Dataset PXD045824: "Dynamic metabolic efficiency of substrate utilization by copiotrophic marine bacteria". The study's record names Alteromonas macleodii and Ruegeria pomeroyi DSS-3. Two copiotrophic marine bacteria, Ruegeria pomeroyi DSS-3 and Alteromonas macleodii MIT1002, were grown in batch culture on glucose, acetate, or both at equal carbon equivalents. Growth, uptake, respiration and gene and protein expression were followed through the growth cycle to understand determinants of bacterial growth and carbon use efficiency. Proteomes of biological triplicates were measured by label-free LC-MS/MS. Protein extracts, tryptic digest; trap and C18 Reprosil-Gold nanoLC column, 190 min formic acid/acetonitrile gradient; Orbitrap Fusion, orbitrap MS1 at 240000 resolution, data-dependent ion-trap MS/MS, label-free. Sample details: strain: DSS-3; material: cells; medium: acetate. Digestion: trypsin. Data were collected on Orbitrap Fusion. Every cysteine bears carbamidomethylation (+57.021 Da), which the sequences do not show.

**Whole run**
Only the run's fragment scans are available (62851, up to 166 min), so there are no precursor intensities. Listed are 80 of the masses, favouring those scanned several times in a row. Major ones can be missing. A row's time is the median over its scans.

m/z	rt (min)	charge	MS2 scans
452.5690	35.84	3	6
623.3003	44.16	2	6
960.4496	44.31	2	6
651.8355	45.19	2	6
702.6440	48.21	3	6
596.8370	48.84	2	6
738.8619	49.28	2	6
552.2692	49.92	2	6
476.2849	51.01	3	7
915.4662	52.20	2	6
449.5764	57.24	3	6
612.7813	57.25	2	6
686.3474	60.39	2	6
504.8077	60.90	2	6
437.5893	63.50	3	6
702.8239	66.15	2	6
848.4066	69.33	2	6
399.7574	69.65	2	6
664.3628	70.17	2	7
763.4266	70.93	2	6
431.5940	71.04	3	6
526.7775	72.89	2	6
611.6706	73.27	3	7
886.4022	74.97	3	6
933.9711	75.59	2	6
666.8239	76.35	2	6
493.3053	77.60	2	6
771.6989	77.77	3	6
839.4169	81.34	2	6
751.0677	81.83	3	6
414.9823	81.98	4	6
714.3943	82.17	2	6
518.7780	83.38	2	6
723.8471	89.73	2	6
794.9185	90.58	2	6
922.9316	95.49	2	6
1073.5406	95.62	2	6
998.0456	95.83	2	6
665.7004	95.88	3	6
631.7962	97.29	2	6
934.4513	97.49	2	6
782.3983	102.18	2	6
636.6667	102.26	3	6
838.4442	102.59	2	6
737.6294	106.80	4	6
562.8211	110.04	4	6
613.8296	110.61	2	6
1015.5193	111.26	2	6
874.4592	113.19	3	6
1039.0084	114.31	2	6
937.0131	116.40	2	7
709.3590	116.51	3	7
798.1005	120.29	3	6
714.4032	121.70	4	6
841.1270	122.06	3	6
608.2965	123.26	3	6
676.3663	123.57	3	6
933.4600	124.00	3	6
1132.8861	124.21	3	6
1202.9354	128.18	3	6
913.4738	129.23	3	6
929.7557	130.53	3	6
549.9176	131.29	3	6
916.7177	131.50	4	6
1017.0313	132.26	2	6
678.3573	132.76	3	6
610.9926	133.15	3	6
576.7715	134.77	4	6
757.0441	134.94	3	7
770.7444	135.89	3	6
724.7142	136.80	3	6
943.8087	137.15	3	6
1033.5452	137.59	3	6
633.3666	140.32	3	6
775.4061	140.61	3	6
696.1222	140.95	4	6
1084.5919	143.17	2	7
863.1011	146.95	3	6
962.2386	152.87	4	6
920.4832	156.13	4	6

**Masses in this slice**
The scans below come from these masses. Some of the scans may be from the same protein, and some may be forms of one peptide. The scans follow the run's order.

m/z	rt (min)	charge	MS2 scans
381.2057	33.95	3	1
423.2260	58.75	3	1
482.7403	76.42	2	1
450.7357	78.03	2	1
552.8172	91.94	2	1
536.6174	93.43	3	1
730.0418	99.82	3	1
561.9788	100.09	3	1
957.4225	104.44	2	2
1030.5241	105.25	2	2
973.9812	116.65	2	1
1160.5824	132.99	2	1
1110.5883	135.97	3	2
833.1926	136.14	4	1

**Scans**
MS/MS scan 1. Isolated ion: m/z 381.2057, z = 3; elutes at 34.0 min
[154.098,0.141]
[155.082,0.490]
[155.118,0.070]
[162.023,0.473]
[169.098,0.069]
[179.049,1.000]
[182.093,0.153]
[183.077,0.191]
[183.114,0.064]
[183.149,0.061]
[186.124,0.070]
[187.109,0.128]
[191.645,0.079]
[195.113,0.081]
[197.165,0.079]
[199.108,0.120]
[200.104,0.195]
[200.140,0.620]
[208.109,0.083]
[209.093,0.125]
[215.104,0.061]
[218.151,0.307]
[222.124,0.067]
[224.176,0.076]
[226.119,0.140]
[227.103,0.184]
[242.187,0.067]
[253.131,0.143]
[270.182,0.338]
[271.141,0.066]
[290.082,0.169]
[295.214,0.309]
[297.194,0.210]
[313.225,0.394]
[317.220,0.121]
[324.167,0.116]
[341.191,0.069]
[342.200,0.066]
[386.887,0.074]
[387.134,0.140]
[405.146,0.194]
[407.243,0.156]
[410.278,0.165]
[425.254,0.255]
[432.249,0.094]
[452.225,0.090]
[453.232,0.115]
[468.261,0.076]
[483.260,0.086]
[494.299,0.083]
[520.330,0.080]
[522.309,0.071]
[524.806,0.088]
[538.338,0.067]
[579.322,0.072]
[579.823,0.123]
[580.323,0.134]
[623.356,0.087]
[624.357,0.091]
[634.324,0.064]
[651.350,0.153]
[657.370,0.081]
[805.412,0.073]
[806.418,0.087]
Rank 1: AKLPAKQPEC
Confidence: 0.99
From: Adenylate/guanylate cyclase (SPO3455, Q5LMV7)
Assignments:
[154.098,0.141] none
[155.082,0.490] none
[155.118,0.070] none
[162.023,0.473] none
[169.098,0.069] none
[179.049,1.000] y1+
[182.093,0.153] none
[183.077,0.191] none
[183.114,0.064] b2-NH3+
[183.149,0.061] none
[186.124,0.070] none
[187.109,0.128] none
[191.645,0.079] none
[195.113,0.081] none
[197.165,0.079] none
[199.108,0.120] none
[200.104,0.195] none
[200.140,0.620] b2+
[208.109,0.083] none
[209.093,0.125] none
[215.104,0.061] none
[218.151,0.307] none
[222.124,0.067] none
[224.176,0.076] none
[226.119,0.140] none
[227.103,0.184] none
[242.187,0.067] none
[253.131,0.143] none
[270.182,0.338] none
[271.141,0.066] none
[290.082,0.169] y2-H2O+
[295.214,0.309] b3-H2O+
[297.194,0.210] int(PAK)
[313.225,0.394] b3+
[317.220,0.121] none
[324.167,0.116] none
[341.191,0.069] none
[342.200,0.066] none
[386.887,0.074] none
[387.134,0.140] y3-H2O+
[405.146,0.194] y3+
[407.243,0.156] none
[410.278,0.165] b4+
[425.254,0.255] int(PAKQ)
[432.249,0.094] none
[452.225,0.090] none
[453.232,0.115] none
[468.261,0.076] none
[483.260,0.086] int(KQPE)
[494.299,0.083] none
[520.330,0.080] none
[522.309,0.071] int(PAKQP)
[524.806,0.088] none
[538.338,0.067] none
[579.322,0.072] none
[579.823,0.123] none
[580.323,0.134] none
[623.356,0.087] none
[624.357,0.091] none
[634.324,0.064] none
[651.350,0.153] int(PAKQPE)
[657.370,0.081] none
[805.412,0.073] none
[806.418,0.087] none

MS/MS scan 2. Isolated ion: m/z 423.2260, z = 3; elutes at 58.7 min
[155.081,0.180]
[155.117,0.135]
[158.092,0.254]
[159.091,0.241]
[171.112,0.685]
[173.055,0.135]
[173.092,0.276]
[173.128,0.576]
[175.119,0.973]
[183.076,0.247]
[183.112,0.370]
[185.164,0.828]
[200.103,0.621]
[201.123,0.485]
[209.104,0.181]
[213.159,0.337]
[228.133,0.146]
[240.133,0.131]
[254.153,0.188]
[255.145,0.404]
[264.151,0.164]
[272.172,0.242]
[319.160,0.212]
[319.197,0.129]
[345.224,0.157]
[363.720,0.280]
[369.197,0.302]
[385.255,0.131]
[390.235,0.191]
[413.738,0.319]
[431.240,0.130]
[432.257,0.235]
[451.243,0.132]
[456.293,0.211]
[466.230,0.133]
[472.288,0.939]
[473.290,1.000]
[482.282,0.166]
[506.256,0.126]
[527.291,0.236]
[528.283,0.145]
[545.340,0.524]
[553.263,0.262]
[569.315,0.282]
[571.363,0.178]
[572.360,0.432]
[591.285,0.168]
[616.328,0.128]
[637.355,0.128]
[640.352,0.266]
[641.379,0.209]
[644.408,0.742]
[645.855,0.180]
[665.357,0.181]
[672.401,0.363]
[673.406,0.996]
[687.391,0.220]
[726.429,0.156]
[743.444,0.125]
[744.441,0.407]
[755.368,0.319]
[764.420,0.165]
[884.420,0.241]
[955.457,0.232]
Rank 1: no reliable match
Several fragments fit a peptide of similar m/z: VLVAEDASLGHR (3+), giving y1+ (175.119), b2+ (213.159), y3+ (369.197), y4+ (482.282), y5+ (569.315), y6+ (640.352), y8+ (884.420), y9+ (955.457)

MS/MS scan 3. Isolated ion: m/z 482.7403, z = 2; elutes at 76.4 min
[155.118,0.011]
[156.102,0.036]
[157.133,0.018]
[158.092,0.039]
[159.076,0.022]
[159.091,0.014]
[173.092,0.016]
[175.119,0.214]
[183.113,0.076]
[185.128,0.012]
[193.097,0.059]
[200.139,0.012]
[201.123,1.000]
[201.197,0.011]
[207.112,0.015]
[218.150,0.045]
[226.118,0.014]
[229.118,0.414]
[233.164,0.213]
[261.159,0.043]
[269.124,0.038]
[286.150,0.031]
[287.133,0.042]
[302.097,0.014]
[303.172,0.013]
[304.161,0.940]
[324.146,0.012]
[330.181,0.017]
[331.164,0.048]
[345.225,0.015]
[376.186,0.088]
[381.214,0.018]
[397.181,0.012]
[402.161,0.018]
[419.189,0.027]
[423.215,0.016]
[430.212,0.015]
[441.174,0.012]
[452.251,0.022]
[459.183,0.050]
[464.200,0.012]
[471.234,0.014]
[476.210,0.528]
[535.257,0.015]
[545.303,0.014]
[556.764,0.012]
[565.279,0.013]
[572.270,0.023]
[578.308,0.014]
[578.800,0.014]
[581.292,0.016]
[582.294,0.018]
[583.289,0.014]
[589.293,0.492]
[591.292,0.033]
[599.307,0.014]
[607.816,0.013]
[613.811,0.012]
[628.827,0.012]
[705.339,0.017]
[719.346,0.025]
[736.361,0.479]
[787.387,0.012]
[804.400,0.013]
Rank 1: DLFIGDER
Confidence: 0.99
From: Adenylate/guanylate cyclase (SPO3455, Q5LMV7)
Assignments:
[155.118,0.011] none
[156.102,0.036] none
[157.133,0.018] none
[158.092,0.039] y1-NH3+
[159.076,0.022] none
[159.091,0.014] none
[173.092,0.016] none
[175.119,0.214] y1+
[183.113,0.076] none
[185.128,0.012] none
[193.097,0.059] none
[200.139,0.012] none
[201.123,1.000] a2+
[201.197,0.011] none
[207.112,0.015] none
[218.150,0.045] none
[226.118,0.014] none
[229.118,0.414] b2+
[233.164,0.213] int(LF-CO)
[261.159,0.043] int(LF)
[269.124,0.038] none
[286.150,0.031] y2-H2O+
[287.133,0.042] y2-NH3+
[302.097,0.014] int(GDE)
[303.172,0.013] none
[304.161,0.940] y2+
[324.146,0.012] none
[330.181,0.017] none
[331.164,0.048] none
[345.225,0.015] none
[376.186,0.088] b3+
[381.214,0.018] none
[397.181,0.012] none
[402.161,0.018] y3-NH3+
[419.189,0.027] y3+
[423.215,0.016] none
[430.212,0.015] none
[441.174,0.012] none
[452.251,0.022] none
[459.183,0.050] y4-NH3+
[464.200,0.012] none
[471.234,0.014] none
[476.210,0.528] y4+
[535.257,0.015] none
[545.303,0.014] none
[556.764,0.012] none
[565.279,0.013] none
[572.270,0.023] y5-NH3+
[578.308,0.014] none
[578.800,0.014] none
[581.292,0.016] none
[582.294,0.018] none
[583.289,0.014] none
[589.293,0.492] y5+
[591.292,0.033] none
[599.307,0.014] none
[607.816,0.013] none
[613.811,0.012] none
[628.827,0.012] none
[705.339,0.017] none
[719.346,0.025] none
[736.361,0.479] y6+
[787.387,0.012] none
[804.400,0.013] none

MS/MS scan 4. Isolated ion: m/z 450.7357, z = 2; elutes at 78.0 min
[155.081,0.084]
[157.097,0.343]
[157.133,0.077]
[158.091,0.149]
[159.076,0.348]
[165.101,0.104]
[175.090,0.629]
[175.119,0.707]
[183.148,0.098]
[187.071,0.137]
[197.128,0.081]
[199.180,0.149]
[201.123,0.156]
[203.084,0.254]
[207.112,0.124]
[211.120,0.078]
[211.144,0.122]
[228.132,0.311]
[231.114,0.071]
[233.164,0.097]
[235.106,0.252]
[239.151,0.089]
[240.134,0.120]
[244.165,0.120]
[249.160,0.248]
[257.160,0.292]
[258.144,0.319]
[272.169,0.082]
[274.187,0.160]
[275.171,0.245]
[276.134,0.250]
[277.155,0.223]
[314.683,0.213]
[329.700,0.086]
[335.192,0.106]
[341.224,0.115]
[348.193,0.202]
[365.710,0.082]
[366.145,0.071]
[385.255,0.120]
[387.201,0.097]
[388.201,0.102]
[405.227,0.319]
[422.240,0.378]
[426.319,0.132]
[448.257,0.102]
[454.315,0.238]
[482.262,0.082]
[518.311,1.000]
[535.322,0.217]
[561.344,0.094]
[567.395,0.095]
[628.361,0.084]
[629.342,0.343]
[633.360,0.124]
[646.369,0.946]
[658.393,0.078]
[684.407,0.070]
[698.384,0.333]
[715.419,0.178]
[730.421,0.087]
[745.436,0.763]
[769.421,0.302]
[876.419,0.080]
Rank 1: MAYLFQK
Confidence: 0.99
From: MOSC domain protein (SPOA0169, Q5LL58)
Assignments:
[155.081,0.084] none
[157.097,0.343] none
[157.133,0.077] none
[158.091,0.149] none
[159.076,0.348] none
[165.101,0.104] none
[175.090,0.629] a2+
[175.119,0.707] none
[183.148,0.098] none
[187.071,0.137] none
[197.128,0.081] none
[199.180,0.149] none
[201.123,0.156] none
[203.084,0.254] b2+
[207.112,0.124] none
[211.120,0.078] none
[211.144,0.122] none
[228.132,0.311] none
[231.114,0.071] none
[233.164,0.097] none
[235.106,0.252] none
[239.151,0.089] none
[240.134,0.120] none
[244.165,0.120] none
[249.160,0.248] none
[257.160,0.292] y2-H2O+
[258.144,0.319] y2-NH3+
[272.169,0.082] none
[274.187,0.160] none
[275.171,0.245] y2+
[276.134,0.250] none
[277.155,0.223] none
[314.683,0.213] none
[329.700,0.086] none
[335.192,0.106] none
[341.224,0.115] none
[348.193,0.202] none
[365.710,0.082] none
[366.145,0.071] b3+
[385.255,0.120] none
[387.201,0.097] none
[388.201,0.102] none
[405.227,0.319] none
[422.240,0.378] y3+
[426.319,0.132] none
[448.257,0.102] none
[454.315,0.238] none
[482.262,0.082] none
[518.311,1.000] none
[535.322,0.217] y4+
[561.344,0.094] none
[567.395,0.095] none
[628.361,0.084] none
[629.342,0.343] none
[633.360,0.124] none
[646.369,0.946] none
[658.393,0.078] none
[684.407,0.070] none
[698.384,0.333] y5+
[715.419,0.178] none
[730.421,0.087] none
[745.436,0.763] none
[769.421,0.302] y6+
[876.419,0.080] none
Likely also present: GVVQLMVR (2+), giving b2+ (157.097), y1+ (175.119), y2+ (274.187), y3+ (405.227), y4+ (518.311), y5+ (646.369), y6+ (745.436)

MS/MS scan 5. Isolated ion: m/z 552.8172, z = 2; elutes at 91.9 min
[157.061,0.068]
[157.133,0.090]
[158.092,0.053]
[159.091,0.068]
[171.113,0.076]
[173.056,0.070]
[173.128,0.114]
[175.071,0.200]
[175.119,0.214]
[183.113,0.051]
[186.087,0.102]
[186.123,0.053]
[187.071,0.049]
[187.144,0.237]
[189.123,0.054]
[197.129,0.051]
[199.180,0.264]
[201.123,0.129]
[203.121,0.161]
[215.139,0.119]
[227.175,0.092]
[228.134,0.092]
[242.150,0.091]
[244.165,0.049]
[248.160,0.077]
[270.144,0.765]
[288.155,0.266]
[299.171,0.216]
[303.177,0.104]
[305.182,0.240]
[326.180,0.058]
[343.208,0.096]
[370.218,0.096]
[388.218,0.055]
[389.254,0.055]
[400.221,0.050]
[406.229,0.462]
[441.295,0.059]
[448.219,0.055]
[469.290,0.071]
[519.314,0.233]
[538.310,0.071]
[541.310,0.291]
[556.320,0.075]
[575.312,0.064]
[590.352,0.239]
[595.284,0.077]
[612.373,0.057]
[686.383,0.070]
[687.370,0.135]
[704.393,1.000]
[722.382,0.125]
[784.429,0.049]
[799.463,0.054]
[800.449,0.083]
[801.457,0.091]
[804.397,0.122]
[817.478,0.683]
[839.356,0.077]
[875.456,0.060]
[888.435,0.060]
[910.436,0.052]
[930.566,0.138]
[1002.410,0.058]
Rank 1: SSLINALTGTK
Confidence: 0.99
From: Probable GTP-binding protein EngB (engB, Q5LW13)
Assignments:
[157.061,0.068] b2-H2O+
[157.133,0.090] none
[158.092,0.053] int(NA-CO)
[159.091,0.068] none
[171.113,0.076] none
[173.056,0.070] none
[173.128,0.114] int(SL-CO)
[175.071,0.200] b2+
[175.119,0.214] none
[183.113,0.051] int(SL-H2O)
[186.087,0.102] int(NA)
[186.123,0.053] none
[187.071,0.049] none
[187.144,0.237] int(LT-CO)
[189.123,0.054] none
[197.129,0.051] int(LT-H2O)
[199.180,0.264] int(LI-CO)
[201.123,0.129] int(SL)
[203.121,0.161] none
[215.139,0.119] int(LT)
[227.175,0.092] int(LI)
[228.134,0.092] int(IN)
[242.150,0.091] none
[244.165,0.049] none
[248.160,0.077] y2+
[270.144,0.765] b3-H2O+
[288.155,0.266] b3+
[299.171,0.216] int(INA)
[303.177,0.104] none
[305.182,0.240] y3+
[326.180,0.058] none
[343.208,0.096] none
[370.218,0.096] none
[388.218,0.055] y4-H2O+
[389.254,0.055] none
[400.221,0.050] int(NALT)
[406.229,0.462] y4+
[441.295,0.059] none
[448.219,0.055] none
[469.290,0.071] none
[519.314,0.233] y5+
[538.310,0.071] none
[541.310,0.291] none
[556.320,0.075] none
[575.312,0.064] none
[590.352,0.239] y6+
[595.284,0.077] none
[612.373,0.057] none
[686.383,0.070] y7-H2O+
[687.370,0.135] y7-NH3+
[704.393,1.000] y7+
[722.382,0.125] none
[784.429,0.049] none
[799.463,0.054] y8-H2O+
[800.449,0.083] b8+
[801.457,0.091] none
[804.397,0.122] none
[817.478,0.683] y8+
[839.356,0.077] none
[875.456,0.060] none
[888.435,0.060] none
[910.436,0.052] none
[930.566,0.138] y9+
[1002.410,0.058] none

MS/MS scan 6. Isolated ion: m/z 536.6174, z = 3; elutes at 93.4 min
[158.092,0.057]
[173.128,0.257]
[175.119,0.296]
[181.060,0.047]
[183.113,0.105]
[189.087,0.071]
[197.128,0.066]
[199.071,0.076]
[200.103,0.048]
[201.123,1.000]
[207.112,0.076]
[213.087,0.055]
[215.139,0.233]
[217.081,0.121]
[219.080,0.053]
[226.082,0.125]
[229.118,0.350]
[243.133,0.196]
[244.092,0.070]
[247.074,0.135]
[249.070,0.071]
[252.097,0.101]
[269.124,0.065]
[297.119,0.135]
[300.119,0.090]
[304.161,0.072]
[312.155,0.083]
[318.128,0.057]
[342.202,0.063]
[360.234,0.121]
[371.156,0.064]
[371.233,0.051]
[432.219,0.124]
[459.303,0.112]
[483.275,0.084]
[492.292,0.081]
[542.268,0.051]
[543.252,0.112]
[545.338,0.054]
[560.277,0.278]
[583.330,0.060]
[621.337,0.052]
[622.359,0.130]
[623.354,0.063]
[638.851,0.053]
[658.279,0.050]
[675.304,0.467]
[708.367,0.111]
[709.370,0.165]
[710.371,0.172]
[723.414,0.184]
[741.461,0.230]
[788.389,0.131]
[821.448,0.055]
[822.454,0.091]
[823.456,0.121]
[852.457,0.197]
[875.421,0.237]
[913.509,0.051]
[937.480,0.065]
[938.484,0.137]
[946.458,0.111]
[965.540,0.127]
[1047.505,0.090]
Rank 1: ENAQSLLETYVGKR
Confidence: 0.99
From: Adenylate/guanylate cyclase (SPO3455, Q5LMV7)
Assignments:
[158.092,0.057] y1-NH3+
[173.128,0.257] none
[175.119,0.296] y1+
[181.060,0.047] none
[183.113,0.105] none
[189.087,0.071] none
[197.128,0.066] none
[199.071,0.076] none
[200.103,0.048] none
[201.123,1.000] none
[207.112,0.076] none
[213.087,0.055] none
[215.139,0.233] none
[217.081,0.121] none
[219.080,0.053] none
[226.082,0.125] b2-H2O+
[229.118,0.350] none
[243.133,0.196] none
[244.092,0.070] b2+
[247.074,0.135] none
[249.070,0.071] none
[252.097,0.101] none
[269.124,0.065] none
[297.119,0.135] b3-H2O+
[300.119,0.090] none
[304.161,0.072] none
[312.155,0.083] none
[318.128,0.057] none
[342.202,0.063] none
[360.234,0.121] y3+
[371.156,0.064] none
[371.233,0.051] none
[432.219,0.124] none
[459.303,0.112] y4+
[483.275,0.084] y8++
[492.292,0.081] none
[542.268,0.051] none
[543.252,0.112] none
[545.338,0.054] none
[560.277,0.278] none
[583.330,0.060] y10++
[621.337,0.052] none
[622.359,0.130] none
[623.354,0.063] none
[638.851,0.053] y11-NH3++
[658.279,0.050] none
[675.304,0.467] none
[708.367,0.111] b13-H2O++
[709.370,0.165] none
[710.371,0.172] none
[723.414,0.184] y6+
[741.461,0.230] none
[788.389,0.131] none
[821.448,0.055] none
[822.454,0.091] none
[823.456,0.121] none
[852.457,0.197] y7+
[875.421,0.237] none
[913.509,0.051] none
[937.480,0.065] none
[938.484,0.137] none
[946.458,0.111] none
[965.540,0.127] y8+
[1047.505,0.090] none

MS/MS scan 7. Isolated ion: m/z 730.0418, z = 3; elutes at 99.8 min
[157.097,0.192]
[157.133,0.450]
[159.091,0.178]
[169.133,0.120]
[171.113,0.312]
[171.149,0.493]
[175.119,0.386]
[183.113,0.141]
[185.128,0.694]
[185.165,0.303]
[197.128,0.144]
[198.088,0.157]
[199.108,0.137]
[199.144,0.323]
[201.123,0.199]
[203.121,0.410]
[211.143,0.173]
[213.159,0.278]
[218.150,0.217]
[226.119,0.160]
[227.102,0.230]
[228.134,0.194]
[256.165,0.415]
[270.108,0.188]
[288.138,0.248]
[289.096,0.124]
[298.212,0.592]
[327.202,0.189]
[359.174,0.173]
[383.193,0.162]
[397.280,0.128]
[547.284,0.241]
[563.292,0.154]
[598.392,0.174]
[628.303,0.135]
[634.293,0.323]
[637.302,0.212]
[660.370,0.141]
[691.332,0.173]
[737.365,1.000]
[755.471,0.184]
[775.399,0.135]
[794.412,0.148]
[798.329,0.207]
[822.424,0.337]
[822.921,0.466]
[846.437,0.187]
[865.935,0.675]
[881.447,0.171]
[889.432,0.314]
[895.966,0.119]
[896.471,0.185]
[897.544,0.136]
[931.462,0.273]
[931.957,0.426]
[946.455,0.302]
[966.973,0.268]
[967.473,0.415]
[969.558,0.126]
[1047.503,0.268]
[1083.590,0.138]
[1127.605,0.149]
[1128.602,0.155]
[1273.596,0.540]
Rank 1: GVVAMSGLPPADRVEVCFAGR
Confidence: 0.90
From: Probable GTP-binding protein EngB (engB, Q5LW13)
Assignments:
[157.097,0.192] b2+
[157.133,0.450] none
[159.091,0.178] none
[169.133,0.120] none
[171.113,0.312] none
[171.149,0.493] none
[175.119,0.386] y1+
[183.113,0.141] none
[185.128,0.694] none
[185.165,0.303] none
[197.128,0.144] none
[198.088,0.157] none
[199.108,0.137] none
[199.144,0.323] none
[201.123,0.199] none
[203.121,0.410] none
[211.143,0.173] none
[213.159,0.278] none
[218.150,0.217] none
[226.119,0.160] none
[227.102,0.230] none
[228.134,0.194] none
[256.165,0.415] b3+
[270.108,0.188] none
[288.138,0.248] none
[289.096,0.124] none
[298.212,0.592] none
[327.202,0.189] b4+
[359.174,0.173] none
[383.193,0.162] none
[397.280,0.128] none
[547.284,0.241] y9++
[563.292,0.154] none
[598.392,0.174] none
[628.303,0.135] none
[634.293,0.323] none
[637.302,0.212] none
[660.370,0.141] none
[691.332,0.173] none
[737.365,1.000] y13++
[755.471,0.184] none
[775.399,0.135] none
[794.412,0.148] none
[798.329,0.207] none
[822.424,0.337] y15++
[822.921,0.466] y15++ isotope
[846.437,0.187] none
[865.935,0.675] y16++
[881.447,0.171] none
[889.432,0.314] none
[895.966,0.119] none
[896.471,0.185] none
[897.544,0.136] none
[931.462,0.273] y17++
[931.957,0.426] y17++ isotope
[946.455,0.302] none
[966.973,0.268] y18++
[967.473,0.415] y18++ isotope
[969.558,0.126] none
[1047.503,0.268] none
[1083.590,0.138] none
[1127.605,0.149] none
[1128.602,0.155] none
[1273.596,0.540] none

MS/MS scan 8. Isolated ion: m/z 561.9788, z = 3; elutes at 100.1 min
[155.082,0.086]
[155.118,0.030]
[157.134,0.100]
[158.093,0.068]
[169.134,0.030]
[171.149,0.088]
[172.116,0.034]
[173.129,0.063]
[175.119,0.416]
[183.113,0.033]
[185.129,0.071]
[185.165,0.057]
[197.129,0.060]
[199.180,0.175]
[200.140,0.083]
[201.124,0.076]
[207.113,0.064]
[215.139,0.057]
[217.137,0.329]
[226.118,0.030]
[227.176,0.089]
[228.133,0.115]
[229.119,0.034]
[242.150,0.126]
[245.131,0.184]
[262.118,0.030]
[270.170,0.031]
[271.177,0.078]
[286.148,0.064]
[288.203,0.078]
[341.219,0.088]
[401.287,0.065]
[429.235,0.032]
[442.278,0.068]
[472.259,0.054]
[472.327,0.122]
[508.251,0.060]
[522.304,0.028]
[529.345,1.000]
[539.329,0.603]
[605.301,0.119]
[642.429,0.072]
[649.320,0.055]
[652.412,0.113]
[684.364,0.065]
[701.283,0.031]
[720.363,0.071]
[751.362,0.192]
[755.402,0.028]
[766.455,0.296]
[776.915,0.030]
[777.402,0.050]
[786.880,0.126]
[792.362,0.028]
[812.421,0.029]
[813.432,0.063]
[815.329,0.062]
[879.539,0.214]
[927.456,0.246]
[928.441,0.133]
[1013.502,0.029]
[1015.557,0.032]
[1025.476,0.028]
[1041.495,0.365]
Rank 1: no peptide assigned
Several fragments fit a peptide of similar m/z: LLDRGEAGDNIGALLR (3+), giving y1+ (175.119), b2+ (227.176), y2+ (288.203), y3+ (401.287), y4+ (472.327), y5+ (529.345), y6+ (642.429), b6+ (684.364), b7+ (755.402), b8+ (812.421), b9+ (927.456), b10+ (1041.495)

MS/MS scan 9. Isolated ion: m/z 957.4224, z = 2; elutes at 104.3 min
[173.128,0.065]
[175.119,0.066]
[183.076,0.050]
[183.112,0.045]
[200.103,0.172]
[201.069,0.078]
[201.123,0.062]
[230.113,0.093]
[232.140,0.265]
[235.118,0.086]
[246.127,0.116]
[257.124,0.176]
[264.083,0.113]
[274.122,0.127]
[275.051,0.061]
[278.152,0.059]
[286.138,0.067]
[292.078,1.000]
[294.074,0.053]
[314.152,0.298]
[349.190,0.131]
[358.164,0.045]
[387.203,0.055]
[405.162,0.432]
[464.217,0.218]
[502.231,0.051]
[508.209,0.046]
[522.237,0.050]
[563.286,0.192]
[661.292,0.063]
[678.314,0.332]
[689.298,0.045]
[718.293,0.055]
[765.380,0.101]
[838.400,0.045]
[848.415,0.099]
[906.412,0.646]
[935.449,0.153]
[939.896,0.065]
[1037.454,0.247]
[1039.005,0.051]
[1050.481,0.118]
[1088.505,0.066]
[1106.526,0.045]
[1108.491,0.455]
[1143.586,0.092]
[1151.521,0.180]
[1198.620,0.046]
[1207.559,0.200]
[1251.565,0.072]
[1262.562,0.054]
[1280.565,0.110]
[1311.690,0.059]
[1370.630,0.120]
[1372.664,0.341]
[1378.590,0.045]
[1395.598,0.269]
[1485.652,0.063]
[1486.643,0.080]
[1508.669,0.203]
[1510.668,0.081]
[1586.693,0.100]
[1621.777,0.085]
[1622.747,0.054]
Rank 1: AQGATDYVAMPMPFSDGR
Confidence: 0.90
From: Adenylate/guanylate cyclase (SPO3455, Q5LMV7)
Assignments:
[173.128,0.065] none
[175.119,0.066] y1+
[183.076,0.050] b2-NH3+
[183.112,0.045] none
[200.103,0.172] b2+
[201.069,0.078] none
[201.123,0.062] none
[230.113,0.093] int(GAT)
[232.140,0.265] y2+
[235.118,0.086] none
[246.127,0.116] none
[257.124,0.176] b3+
[264.083,0.113] none
[274.122,0.127] none
[275.051,0.061] none
[278.152,0.059] none
[286.138,0.067] none
[292.078,1.000] none
[294.074,0.053] none
[314.152,0.298] none
[349.190,0.131] none
[358.164,0.045] none
[387.203,0.055] none
[405.162,0.432] none
[464.217,0.218] none
[502.231,0.051] none
[508.209,0.046] none
[522.237,0.050] none
[563.286,0.192] none
[661.292,0.063] y6-NH3+
[678.314,0.332] y6+
[689.298,0.045] none
[718.293,0.055] none
[765.380,0.101] none
[838.400,0.045] none
[848.415,0.099] none
[906.412,0.646] y8+
[935.449,0.153] none
[939.896,0.065] none
[1037.454,0.247] y9+
[1039.005,0.051] none
[1050.481,0.118] none
[1088.505,0.066] none
[1106.526,0.045] none
[1108.491,0.455] y10+
[1143.586,0.092] none
[1151.521,0.180] none
[1198.620,0.046] none
[1207.559,0.200] y11+
[1251.565,0.072] none
[1262.562,0.054] none
[1280.565,0.110] none
[1311.690,0.059] none
[1370.630,0.120] y12+
[1372.664,0.341] none
[1378.590,0.045] none
[1395.598,0.269] none
[1485.652,0.063] y13+
[1486.643,0.080] y13+ isotope
[1508.669,0.203] none
[1510.668,0.081] none
[1586.693,0.100] y14+
[1621.777,0.085] none
[1622.747,0.054] none
Likely also present: MCILDETDSGLDVDAMK (2+), giving y2+ (278.152), b2+ (292.078), y3+ (349.190), b3+ (405.162), y4+ (464.217), y5+ (563.286), y8+ (848.415), y9+ (935.449), y10+ (1050.481), y11+ (1151.521), y12+ (1280.565), y13+ (1395.598), y14+ (1508.669)

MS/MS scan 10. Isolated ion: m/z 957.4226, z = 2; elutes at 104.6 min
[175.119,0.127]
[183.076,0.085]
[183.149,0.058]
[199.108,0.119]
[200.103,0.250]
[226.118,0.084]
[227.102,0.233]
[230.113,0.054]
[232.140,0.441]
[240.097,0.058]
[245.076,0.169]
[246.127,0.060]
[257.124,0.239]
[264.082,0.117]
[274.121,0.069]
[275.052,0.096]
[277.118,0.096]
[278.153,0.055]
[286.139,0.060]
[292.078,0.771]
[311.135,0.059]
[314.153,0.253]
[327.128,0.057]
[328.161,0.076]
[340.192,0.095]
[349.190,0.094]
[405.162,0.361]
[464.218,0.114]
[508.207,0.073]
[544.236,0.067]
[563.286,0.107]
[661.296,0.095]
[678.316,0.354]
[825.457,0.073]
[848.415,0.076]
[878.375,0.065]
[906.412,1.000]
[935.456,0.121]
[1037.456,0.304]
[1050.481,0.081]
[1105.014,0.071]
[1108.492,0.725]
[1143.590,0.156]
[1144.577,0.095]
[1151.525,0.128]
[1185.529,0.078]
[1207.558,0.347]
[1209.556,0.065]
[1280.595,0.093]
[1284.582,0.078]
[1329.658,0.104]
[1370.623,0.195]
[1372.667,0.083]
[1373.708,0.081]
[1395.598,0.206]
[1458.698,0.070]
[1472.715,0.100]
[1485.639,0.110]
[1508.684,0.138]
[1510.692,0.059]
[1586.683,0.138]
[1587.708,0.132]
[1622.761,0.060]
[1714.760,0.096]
The same precursor as scan 9 and at about the same time. Shared peaks include scan 9's y6+, y8+, y9+, y10+, y11+, y12+, y13+ and y14+.
Rank 1: AQGATDYVAMPMPFSDGR
Confidence: 0.90
From: Adenylate/guanylate cyclase (SPO3455, Q5LMV7)
Assignments:
[175.119,0.127] y1+
[183.076,0.085] b2-NH3+
[183.149,0.058] none
[199.108,0.119] none
[200.103,0.250] b2+
[226.118,0.084] none
[227.102,0.233] none
[230.113,0.054] int(GAT)
[232.140,0.441] y2+
[240.097,0.058] b3-NH3+
[245.076,0.169] none
[246.127,0.060] none
[257.124,0.239] b3+
[264.082,0.117] none
[274.121,0.069] none
[275.052,0.096] none
[277.118,0.096] none
[278.153,0.055] none
[286.139,0.060] none
[292.078,0.771] none
[311.135,0.059] b4-NH3+
[314.153,0.253] none
[327.128,0.057] none
[328.161,0.076] b4+
[340.192,0.095] none
[349.190,0.094] none
[405.162,0.361] none
[464.218,0.114] none
[508.207,0.073] none
[544.236,0.067] b6+
[563.286,0.107] none
[661.296,0.095] y6-NH3+
[678.316,0.354] y6+
[825.457,0.073] none
[848.415,0.076] none
[878.375,0.065] none
[906.412,1.000] y8+
[935.456,0.121] none
[1037.456,0.304] y9+
[1050.481,0.081] none
[1105.014,0.071] none
[1108.492,0.725] y10+
[1143.590,0.156] none
[1144.577,0.095] none
[1151.525,0.128] none
[1185.529,0.078] none
[1207.558,0.347] y11+
[1209.556,0.065] none
[1280.595,0.093] none
[1284.582,0.078] none
[1329.658,0.104] none
[1370.623,0.195] y12+
[1372.667,0.083] none
[1373.708,0.081] none
[1395.598,0.206] none
[1458.698,0.070] none
[1472.715,0.100] none
[1485.639,0.110] y13+
[1508.684,0.138] none
[1510.692,0.059] none
[1586.683,0.138] y14+
[1587.708,0.132] none
[1622.761,0.060] none
[1714.760,0.096] y16+
Likely also present: MCILDETDSGLDVDAMK (2+), giving y2+ (278.153), b2+ (292.078), y3+ (349.190), b3+ (405.162), y4+ (464.218), y5+ (563.286), y8+ (848.415), y9+ (935.456), y10+ (1050.481), y11+ (1151.525), y13+ (1395.598), y14+ (1508.684)

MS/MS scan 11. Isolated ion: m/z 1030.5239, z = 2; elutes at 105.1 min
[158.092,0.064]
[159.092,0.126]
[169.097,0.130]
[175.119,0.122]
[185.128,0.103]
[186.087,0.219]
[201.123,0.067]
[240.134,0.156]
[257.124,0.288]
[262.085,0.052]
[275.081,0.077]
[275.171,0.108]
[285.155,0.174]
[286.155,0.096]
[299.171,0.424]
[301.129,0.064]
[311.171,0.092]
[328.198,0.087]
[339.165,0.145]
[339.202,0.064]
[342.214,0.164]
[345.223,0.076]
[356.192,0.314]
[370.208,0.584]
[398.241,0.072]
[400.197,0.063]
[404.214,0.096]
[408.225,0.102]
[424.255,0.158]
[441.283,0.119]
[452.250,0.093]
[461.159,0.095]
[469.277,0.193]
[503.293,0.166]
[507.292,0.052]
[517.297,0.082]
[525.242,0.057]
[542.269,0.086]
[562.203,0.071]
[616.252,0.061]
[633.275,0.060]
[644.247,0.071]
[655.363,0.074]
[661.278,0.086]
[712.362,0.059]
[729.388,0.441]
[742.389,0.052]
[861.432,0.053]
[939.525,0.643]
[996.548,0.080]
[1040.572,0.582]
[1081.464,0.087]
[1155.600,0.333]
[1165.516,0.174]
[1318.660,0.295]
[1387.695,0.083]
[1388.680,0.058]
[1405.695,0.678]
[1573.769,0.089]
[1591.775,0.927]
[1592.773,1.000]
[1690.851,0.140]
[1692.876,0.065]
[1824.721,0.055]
Rank 1: IANAVWSYDTPLPESAGIR
Confidence: 0.99
From: Adenylate/guanylate cyclase (SPO3455, Q5LMV7)
Assignments:
[158.092,0.064] y1-NH3+
[159.092,0.126] imm. W
[169.097,0.130] none
[175.119,0.122] y1+
[185.128,0.103] b2+
[186.087,0.219] int(AN)
[201.123,0.067] none
[240.134,0.156] none
[257.124,0.288] int(ANA)
[262.085,0.052] none
[275.081,0.077] none
[275.171,0.108] none
[285.155,0.174] int(NAV)
[286.155,0.096] int(VW)
[299.171,0.424] b3+
[301.129,0.064] none
[311.171,0.092] none
[328.198,0.087] y3-NH3+
[339.165,0.145] none
[339.202,0.064] none
[342.214,0.164] a4+
[345.223,0.076] y3+
[356.192,0.314] int(ANAV)
[370.208,0.584] b4+
[398.241,0.072] none
[400.197,0.063] none
[404.214,0.096] none
[408.225,0.102] none
[424.255,0.158] none
[441.283,0.119] a5+
[452.250,0.093] b5-NH3+
[461.159,0.095] none
[469.277,0.193] b5+
[503.293,0.166] y5+
[507.292,0.052] none
[517.297,0.082] none
[525.242,0.057] none
[542.269,0.086] none
[562.203,0.071] none
[616.252,0.061] none
[633.275,0.060] none
[644.247,0.071] none
[655.363,0.074] none
[661.278,0.086] none
[712.362,0.059] y7-NH3+
[729.388,0.441] y7+
[742.389,0.052] b7+
[861.432,0.053] none
[939.525,0.643] y9+
[996.548,0.080] none
[1040.572,0.582] y10+
[1081.464,0.087] none
[1155.600,0.333] y11+
[1165.516,0.174] none
[1318.660,0.295] y12+
[1387.695,0.083] y13-H2O+
[1388.680,0.058] none
[1405.695,0.678] y13+
[1573.769,0.089] y14-H2O+
[1591.775,0.927] y14+
[1592.773,1.000] y14+ isotope
[1690.851,0.140] y15+
[1692.876,0.065] none
[1824.721,0.055] none

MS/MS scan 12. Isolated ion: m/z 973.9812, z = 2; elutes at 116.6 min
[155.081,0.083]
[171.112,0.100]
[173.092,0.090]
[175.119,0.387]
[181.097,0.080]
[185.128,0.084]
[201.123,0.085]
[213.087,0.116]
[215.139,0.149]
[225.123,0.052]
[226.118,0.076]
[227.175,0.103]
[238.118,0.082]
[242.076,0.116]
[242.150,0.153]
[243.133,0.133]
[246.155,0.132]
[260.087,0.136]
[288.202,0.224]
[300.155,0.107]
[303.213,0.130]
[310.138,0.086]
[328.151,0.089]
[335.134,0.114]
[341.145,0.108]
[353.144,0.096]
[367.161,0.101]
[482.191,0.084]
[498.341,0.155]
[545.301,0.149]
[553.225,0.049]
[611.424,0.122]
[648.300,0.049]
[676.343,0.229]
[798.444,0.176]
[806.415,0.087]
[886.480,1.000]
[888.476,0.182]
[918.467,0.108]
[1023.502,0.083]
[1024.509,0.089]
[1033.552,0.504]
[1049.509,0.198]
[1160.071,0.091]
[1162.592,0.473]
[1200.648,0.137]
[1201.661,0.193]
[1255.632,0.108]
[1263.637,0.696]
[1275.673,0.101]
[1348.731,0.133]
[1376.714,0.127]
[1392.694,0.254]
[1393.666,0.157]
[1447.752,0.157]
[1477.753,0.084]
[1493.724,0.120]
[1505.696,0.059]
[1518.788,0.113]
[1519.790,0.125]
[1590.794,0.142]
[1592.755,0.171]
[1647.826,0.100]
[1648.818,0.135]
Rank 1: LADGPTETEFPIMQELR
Confidence: 0.99
From: Adenylate/guanylate cyclase (SPO3455, Q5LMV7)
Assignments:
[155.081,0.083] int(GP)
[171.112,0.100] none
[173.092,0.090] none
[175.119,0.387] y1+
[181.097,0.080] none
[185.128,0.084] b2+
[201.123,0.085] none
[213.087,0.116] none
[215.139,0.149] int(EL-CO)
[225.123,0.052] int(EL-H2O)
[226.118,0.076] none
[227.175,0.103] none
[238.118,0.082] none
[242.076,0.116] none
[242.150,0.153] none
[243.133,0.133] int(EL)
[246.155,0.132] none
[260.087,0.136] none
[288.202,0.224] y2+
[300.155,0.107] b3+
[303.213,0.130] none
[310.138,0.086] int(PTE-H2O)
[328.151,0.089] int(PTE)
[335.134,0.114] none
[341.145,0.108] int(ADGP)
[353.144,0.096] none
[367.161,0.101] none
[482.191,0.084] none
[498.341,0.155] none
[545.301,0.149] y4+
[553.225,0.049] none
[611.424,0.122] none
[648.300,0.049] none
[676.343,0.229] y5+
[798.444,0.176] none
[806.415,0.087] none
[886.480,1.000] y7+
[888.476,0.182] none
[918.467,0.108] none
[1023.502,0.083] none
[1024.509,0.089] none
[1033.552,0.504] y8+
[1049.509,0.198] none
[1160.071,0.091] none
[1162.592,0.473] y9+
[1200.648,0.137] none
[1201.661,0.193] none
[1255.632,0.108] none
[1263.637,0.696] y10+
[1275.673,0.101] none
[1348.731,0.133] none
[1376.714,0.127] none
[1392.694,0.254] none
[1393.666,0.157] none
[1447.752,0.157] none
[1477.753,0.084] none
[1493.724,0.120] y12+
[1505.696,0.059] none
[1518.788,0.113] none
[1519.790,0.125] none
[1590.794,0.142] y13+
[1592.755,0.171] none
[1647.826,0.100] none
[1648.818,0.135] none

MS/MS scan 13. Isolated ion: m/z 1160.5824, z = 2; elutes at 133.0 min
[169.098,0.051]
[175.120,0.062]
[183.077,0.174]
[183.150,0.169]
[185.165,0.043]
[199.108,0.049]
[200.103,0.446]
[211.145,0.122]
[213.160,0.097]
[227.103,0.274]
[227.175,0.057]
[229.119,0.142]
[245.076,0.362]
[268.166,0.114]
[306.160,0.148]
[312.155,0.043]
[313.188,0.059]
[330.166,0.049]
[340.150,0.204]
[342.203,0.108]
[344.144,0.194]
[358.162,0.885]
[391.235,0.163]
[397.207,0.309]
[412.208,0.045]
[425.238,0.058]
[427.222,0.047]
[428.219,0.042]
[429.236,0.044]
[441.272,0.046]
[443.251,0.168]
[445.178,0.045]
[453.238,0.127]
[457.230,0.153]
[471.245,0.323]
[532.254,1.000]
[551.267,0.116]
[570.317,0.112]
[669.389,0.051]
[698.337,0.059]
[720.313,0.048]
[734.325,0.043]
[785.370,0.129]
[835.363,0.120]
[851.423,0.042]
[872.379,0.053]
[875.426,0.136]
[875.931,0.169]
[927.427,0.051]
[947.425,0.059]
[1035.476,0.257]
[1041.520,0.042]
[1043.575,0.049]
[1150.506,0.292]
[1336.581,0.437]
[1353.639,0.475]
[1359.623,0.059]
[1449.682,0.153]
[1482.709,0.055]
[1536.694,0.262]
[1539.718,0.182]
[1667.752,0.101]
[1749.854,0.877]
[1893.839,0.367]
Rank 1: EDLLVPLGEPSELQTFCPFK selected as M+1
Confidence: 0.99
From: Adenylate/guanylate cyclase (SPO3455, Q5LMV7)
Assignments:
[169.098,0.051] none
[175.120,0.062] none
[183.077,0.174] none
[183.150,0.169] none
[185.165,0.043] none
[199.108,0.049] none
[200.103,0.446] none
[211.145,0.122] none
[213.160,0.097] none
[227.103,0.274] none
[227.175,0.057] none
[229.119,0.142] none
[245.076,0.362] b2+
[268.166,0.114] int(PLG)
[306.160,0.148] none
[312.155,0.043] none
[313.188,0.059] none
[330.166,0.049] a3+
[340.150,0.204] b3-H2O+
[342.203,0.108] int(DLL)
[344.144,0.194] none
[358.162,0.885] b3+
[391.235,0.163] y3+
[397.207,0.309] int(PLGE)
[412.208,0.045] none
[425.238,0.058] none
[427.222,0.047] int(PSEL)
[428.219,0.042] none
[429.236,0.044] none
[441.272,0.046] int(DLLV)
[443.251,0.168] a4+
[445.178,0.045] none
[453.238,0.127] b4-H2O+
[457.230,0.153] none
[471.245,0.323] b4+
[532.254,1.000] none
[551.267,0.116] y4+
[570.317,0.112] b5+
[669.389,0.051] none
[698.337,0.059] y5+
[720.313,0.048] none
[734.325,0.043] none
[785.370,0.129] none
[835.363,0.120] none
[851.423,0.042] none
[872.379,0.053] none
[875.426,0.136] y15++
[875.931,0.169] y15++ isotope
[927.427,0.051] y7+
[947.425,0.059] none
[1035.476,0.257] none
[1041.520,0.042] none
[1043.575,0.049] none
[1150.506,0.292] none
[1336.581,0.437] none
[1353.639,0.475] y11+
[1359.623,0.059] none
[1449.682,0.153] none
[1482.709,0.055] y12+
[1536.694,0.262] none
[1539.718,0.182] y13+
[1667.752,0.101] none
[1749.854,0.877] y15+
[1893.839,0.367] none

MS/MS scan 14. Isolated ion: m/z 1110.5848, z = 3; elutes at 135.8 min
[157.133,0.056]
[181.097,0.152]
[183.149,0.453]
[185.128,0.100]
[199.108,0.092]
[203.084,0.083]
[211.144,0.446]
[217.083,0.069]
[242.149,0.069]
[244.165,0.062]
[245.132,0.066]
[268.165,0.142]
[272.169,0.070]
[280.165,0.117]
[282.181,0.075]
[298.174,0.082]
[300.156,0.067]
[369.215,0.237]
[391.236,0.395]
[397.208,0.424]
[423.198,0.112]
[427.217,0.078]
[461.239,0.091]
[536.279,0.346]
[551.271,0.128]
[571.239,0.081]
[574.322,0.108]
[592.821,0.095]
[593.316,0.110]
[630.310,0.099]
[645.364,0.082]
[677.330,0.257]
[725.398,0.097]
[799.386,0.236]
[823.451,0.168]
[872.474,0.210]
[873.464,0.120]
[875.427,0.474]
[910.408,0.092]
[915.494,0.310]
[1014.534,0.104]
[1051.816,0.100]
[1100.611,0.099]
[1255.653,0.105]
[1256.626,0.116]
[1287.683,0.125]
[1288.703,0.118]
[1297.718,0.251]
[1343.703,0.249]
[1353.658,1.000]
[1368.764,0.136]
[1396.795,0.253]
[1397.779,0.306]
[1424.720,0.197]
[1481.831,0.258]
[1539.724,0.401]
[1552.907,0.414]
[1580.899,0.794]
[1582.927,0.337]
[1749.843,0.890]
Rank 1: LAPTVYIPREDLLVPLGEPSELQTFCPFK
Confidence: 0.90
From: Adenylate/guanylate cyclase (SPO3455, Q5LMV7)
Assignments:
[157.133,0.056] a2+
[181.097,0.152] int(PT-H2O)
[183.149,0.453] int(IP-CO)
[185.128,0.100] b2+
[199.108,0.092] int(PT)
[203.084,0.083] none
[211.144,0.446] int(IP)
[217.083,0.069] int(SE)
[242.149,0.069] int(LQ)
[244.165,0.062] none
[245.132,0.066] none
[268.165,0.142] int(PLG)
[272.169,0.070] none
[280.165,0.117] int(PTV-H2O)
[282.181,0.075] b3+
[298.174,0.082] int(PTV)
[300.156,0.067] int(LGE)
[369.215,0.237] int(APTV)
[391.236,0.395] y3+
[397.208,0.424] int(PLGE)
[423.198,0.112] none
[427.217,0.078] int(PSEL)
[461.239,0.091] int(PTVY)
[536.279,0.346] none
[551.271,0.128] y4+
[571.239,0.081] none
[574.322,0.108] int(PTVYI)
[592.821,0.095] none
[593.316,0.110] none
[630.310,0.099] none
[645.364,0.082] b6+
[677.330,0.257] y11++
[725.398,0.097] none
[799.386,0.236] y6+
[823.451,0.168] none
[872.474,0.210] none
[873.464,0.120] none
[875.427,0.474] y15++
[910.408,0.092] y7-NH3+
[915.494,0.310] none
[1014.534,0.104] none
[1051.816,0.100] none
[1100.611,0.099] none
[1255.653,0.105] b11+
[1256.626,0.116] none
[1287.683,0.125] none
[1288.703,0.118] none
[1297.718,0.251] none
[1343.703,0.249] none
[1353.658,1.000] y11+
[1368.764,0.136] b12+
[1396.795,0.253] none
[1397.779,0.306] none
[1424.720,0.197] y24++
[1481.831,0.258] b13+
[1539.724,0.401] y13+
[1552.907,0.414] a14+
[1580.899,0.794] b14+
[1582.927,0.337] none
[1749.843,0.890] y15+

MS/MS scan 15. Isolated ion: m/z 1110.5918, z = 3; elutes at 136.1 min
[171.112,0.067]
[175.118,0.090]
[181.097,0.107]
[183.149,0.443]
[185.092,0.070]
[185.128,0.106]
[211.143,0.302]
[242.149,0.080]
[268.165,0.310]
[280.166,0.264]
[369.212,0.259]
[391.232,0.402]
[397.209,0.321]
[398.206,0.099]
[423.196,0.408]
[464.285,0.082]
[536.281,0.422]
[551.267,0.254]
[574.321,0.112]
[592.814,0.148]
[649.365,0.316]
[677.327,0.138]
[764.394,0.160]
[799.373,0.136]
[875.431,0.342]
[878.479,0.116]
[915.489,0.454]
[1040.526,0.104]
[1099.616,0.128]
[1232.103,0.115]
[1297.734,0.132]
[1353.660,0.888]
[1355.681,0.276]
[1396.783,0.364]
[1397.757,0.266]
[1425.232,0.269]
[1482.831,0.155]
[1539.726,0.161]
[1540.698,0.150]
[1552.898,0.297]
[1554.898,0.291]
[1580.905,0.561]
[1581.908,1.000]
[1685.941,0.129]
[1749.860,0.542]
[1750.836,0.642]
Same precursor as scan 14 and at about the same time. The peaks in common include that scan's y3+, y4+, y6+, y11+, y11++, y13+, y15+ and y15++.
Rank 1: LAPTVYIPREDLLVPLGEPSELQTFCPFK
Confidence: 0.90
From: Adenylate/guanylate cyclase (SPO3455, Q5LMV7)
Assignments:
[171.112,0.067] none
[175.118,0.090] none
[181.097,0.107] none
[183.149,0.443] none
[185.092,0.070] none
[185.128,0.106] b2+
[211.143,0.302] none
[242.149,0.080] none
[268.165,0.310] int(PLG)
[280.166,0.264] none
[369.212,0.259] int(APTV)
[391.232,0.402] y3+
[397.209,0.321] int(PLGE)
[398.206,0.099] none
[423.196,0.408] none
[464.285,0.082] b5-H2O+
[536.281,0.422] none
[551.267,0.254] y4+
[574.321,0.112] int(PTVYI)
[592.814,0.148] none
[649.365,0.316] none
[677.327,0.138] y11++
[764.394,0.160] none
[799.373,0.136] y6+
[875.431,0.342] y15++
[878.479,0.116] none
[915.489,0.454] none
[1040.526,0.104] y8+
[1099.616,0.128] none
[1232.103,0.115] none
[1297.734,0.132] none
[1353.660,0.888] y11+
[1355.681,0.276] none
[1396.783,0.364] none
[1397.757,0.266] none
[1425.232,0.269] none
[1482.831,0.155] none
[1539.726,0.161] y13+
[1540.698,0.150] none
[1552.898,0.297] none
[1554.898,0.291] none
[1580.905,0.561] b14+
[1581.908,1.000] b14+ isotope
[1685.941,0.129] none
[1749.860,0.542] y15+
[1750.836,0.642] none

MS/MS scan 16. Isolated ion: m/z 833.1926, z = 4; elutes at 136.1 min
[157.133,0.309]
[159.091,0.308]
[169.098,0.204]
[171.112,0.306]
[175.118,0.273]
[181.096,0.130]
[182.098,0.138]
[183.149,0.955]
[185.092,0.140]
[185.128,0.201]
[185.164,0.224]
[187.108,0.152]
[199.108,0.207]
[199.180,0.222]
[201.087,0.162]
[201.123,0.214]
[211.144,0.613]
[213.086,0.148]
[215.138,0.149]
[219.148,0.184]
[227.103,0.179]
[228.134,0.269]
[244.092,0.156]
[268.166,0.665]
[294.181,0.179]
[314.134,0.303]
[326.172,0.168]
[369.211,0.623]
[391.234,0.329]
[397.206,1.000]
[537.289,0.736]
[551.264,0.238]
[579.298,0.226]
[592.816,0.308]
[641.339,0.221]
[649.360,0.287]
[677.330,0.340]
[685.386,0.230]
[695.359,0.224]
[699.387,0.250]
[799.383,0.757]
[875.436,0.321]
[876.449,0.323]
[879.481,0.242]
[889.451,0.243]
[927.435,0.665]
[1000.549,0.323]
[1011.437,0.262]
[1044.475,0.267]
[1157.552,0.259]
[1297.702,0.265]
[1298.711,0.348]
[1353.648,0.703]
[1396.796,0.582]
The same neutral mass as scan 14, at another charge and at about the same time. Shared peaks include that scan's b2+, y3+, y4+, y6+, y11+, y11++ and y15++.
Rank 1: LAPTVYIPREDLLVPLGEPSELQTFCPFK
Confidence: 0.90
From: Adenylate/guanylate cyclase (SPO3455, Q5LMV7)
Assignments:
[157.133,0.309] a2+
[159.091,0.308] none
[169.098,0.204] none
[171.112,0.306] none
[175.118,0.273] none
[181.096,0.130] none
[182.098,0.138] none
[183.149,0.955] none
[185.092,0.140] none
[185.128,0.201] b2+
[185.164,0.224] none
[187.108,0.152] none
[199.108,0.207] none
[199.180,0.222] none
[201.087,0.162] none
[201.123,0.214] none
[211.144,0.613] none
[213.086,0.148] none
[215.138,0.149] none
[219.148,0.184] none
[227.103,0.179] none
[228.134,0.269] none
[244.092,0.156] none
[268.166,0.665] int(PLG)
[294.181,0.179] y2+
[314.134,0.303] int(EPS)
[326.172,0.168] none
[369.211,0.623] int(APTV)
[391.234,0.329] y3+
[397.206,1.000] int(PLGE)
[537.289,0.736] none
[551.264,0.238] y4+
[579.298,0.226] none
[592.816,0.308] none
[641.339,0.221] none
[649.360,0.287] none
[677.330,0.340] y11++
[685.386,0.230] none
[695.359,0.224] none
[699.387,0.250] none
[799.383,0.757] y6+
[875.436,0.321] y15++
[876.449,0.323] none
[879.481,0.242] none
[889.451,0.243] none
[927.435,0.665] y7+
[1000.549,0.323] none
[1011.437,0.262] none
[1044.475,0.267] none
[1157.552,0.259] none
[1297.702,0.265] none
[1298.711,0.348] none
[1353.648,0.703] y11+
[1396.796,0.582] none

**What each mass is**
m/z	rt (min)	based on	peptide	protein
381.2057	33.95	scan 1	AKLPAKQPEC	Adenylate/guanylate cyclase (Q5LMV7)
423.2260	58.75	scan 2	unlabelled	-
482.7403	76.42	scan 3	DLFIGDER	Adenylate/guanylate cyclase (Q5LMV7)
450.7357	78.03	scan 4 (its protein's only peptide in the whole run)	MAYLFQK	MOSC domain protein (Q5LL58) (rests on one peptide)
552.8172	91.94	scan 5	SSLINALTGTK	engB
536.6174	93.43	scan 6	ENAQSLLETYVGKR	Adenylate/guanylate cyclase (Q5LMV7)
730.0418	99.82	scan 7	GVVAMSGLPPADRVEVCFAGR	engB
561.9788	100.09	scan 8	unlabelled	-
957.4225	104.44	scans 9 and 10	AQGATDYVAMPMPFSDGR	Adenylate/guanylate cyclase (Q5LMV7)
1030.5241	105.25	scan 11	IANAVWSYDTPLPESAGIR	Adenylate/guanylate cyclase (Q5LMV7)
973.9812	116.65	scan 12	LADGPTETEFPIMQELR	Adenylate/guanylate cyclase (Q5LMV7)
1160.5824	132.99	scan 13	EDLLVPLGEPSELQTFCPFK selected as M+1	Adenylate/guanylate cyclase (Q5LMV7)
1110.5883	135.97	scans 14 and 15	LAPTVYIPREDLLVPLGEPSELQTFCPFK	Adenylate/guanylate cyclase (Q5LMV7)
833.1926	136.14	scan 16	LAPTVYIPREDLLVPLGEPSELQTFCPFK	Adenylate/guanylate cyclase (Q5LMV7)

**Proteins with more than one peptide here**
- Scans 1, 3, 6, 9, 10, 11, 12, 13, 14, 15 and 16: 8 peptides of Adenylate/guanylate cyclase (SPO3455, Q5LMV7). These scans cover residues 46-74, 81-107, 233-267, 307-320 and 516-525 of its 525 residues.
- Scans 5 and 7: 2 peptides of Probable GTP-binding protein EngB (engB, Q5LW13). These scans cover residues 33-53 and 59-69 of its 217 residues.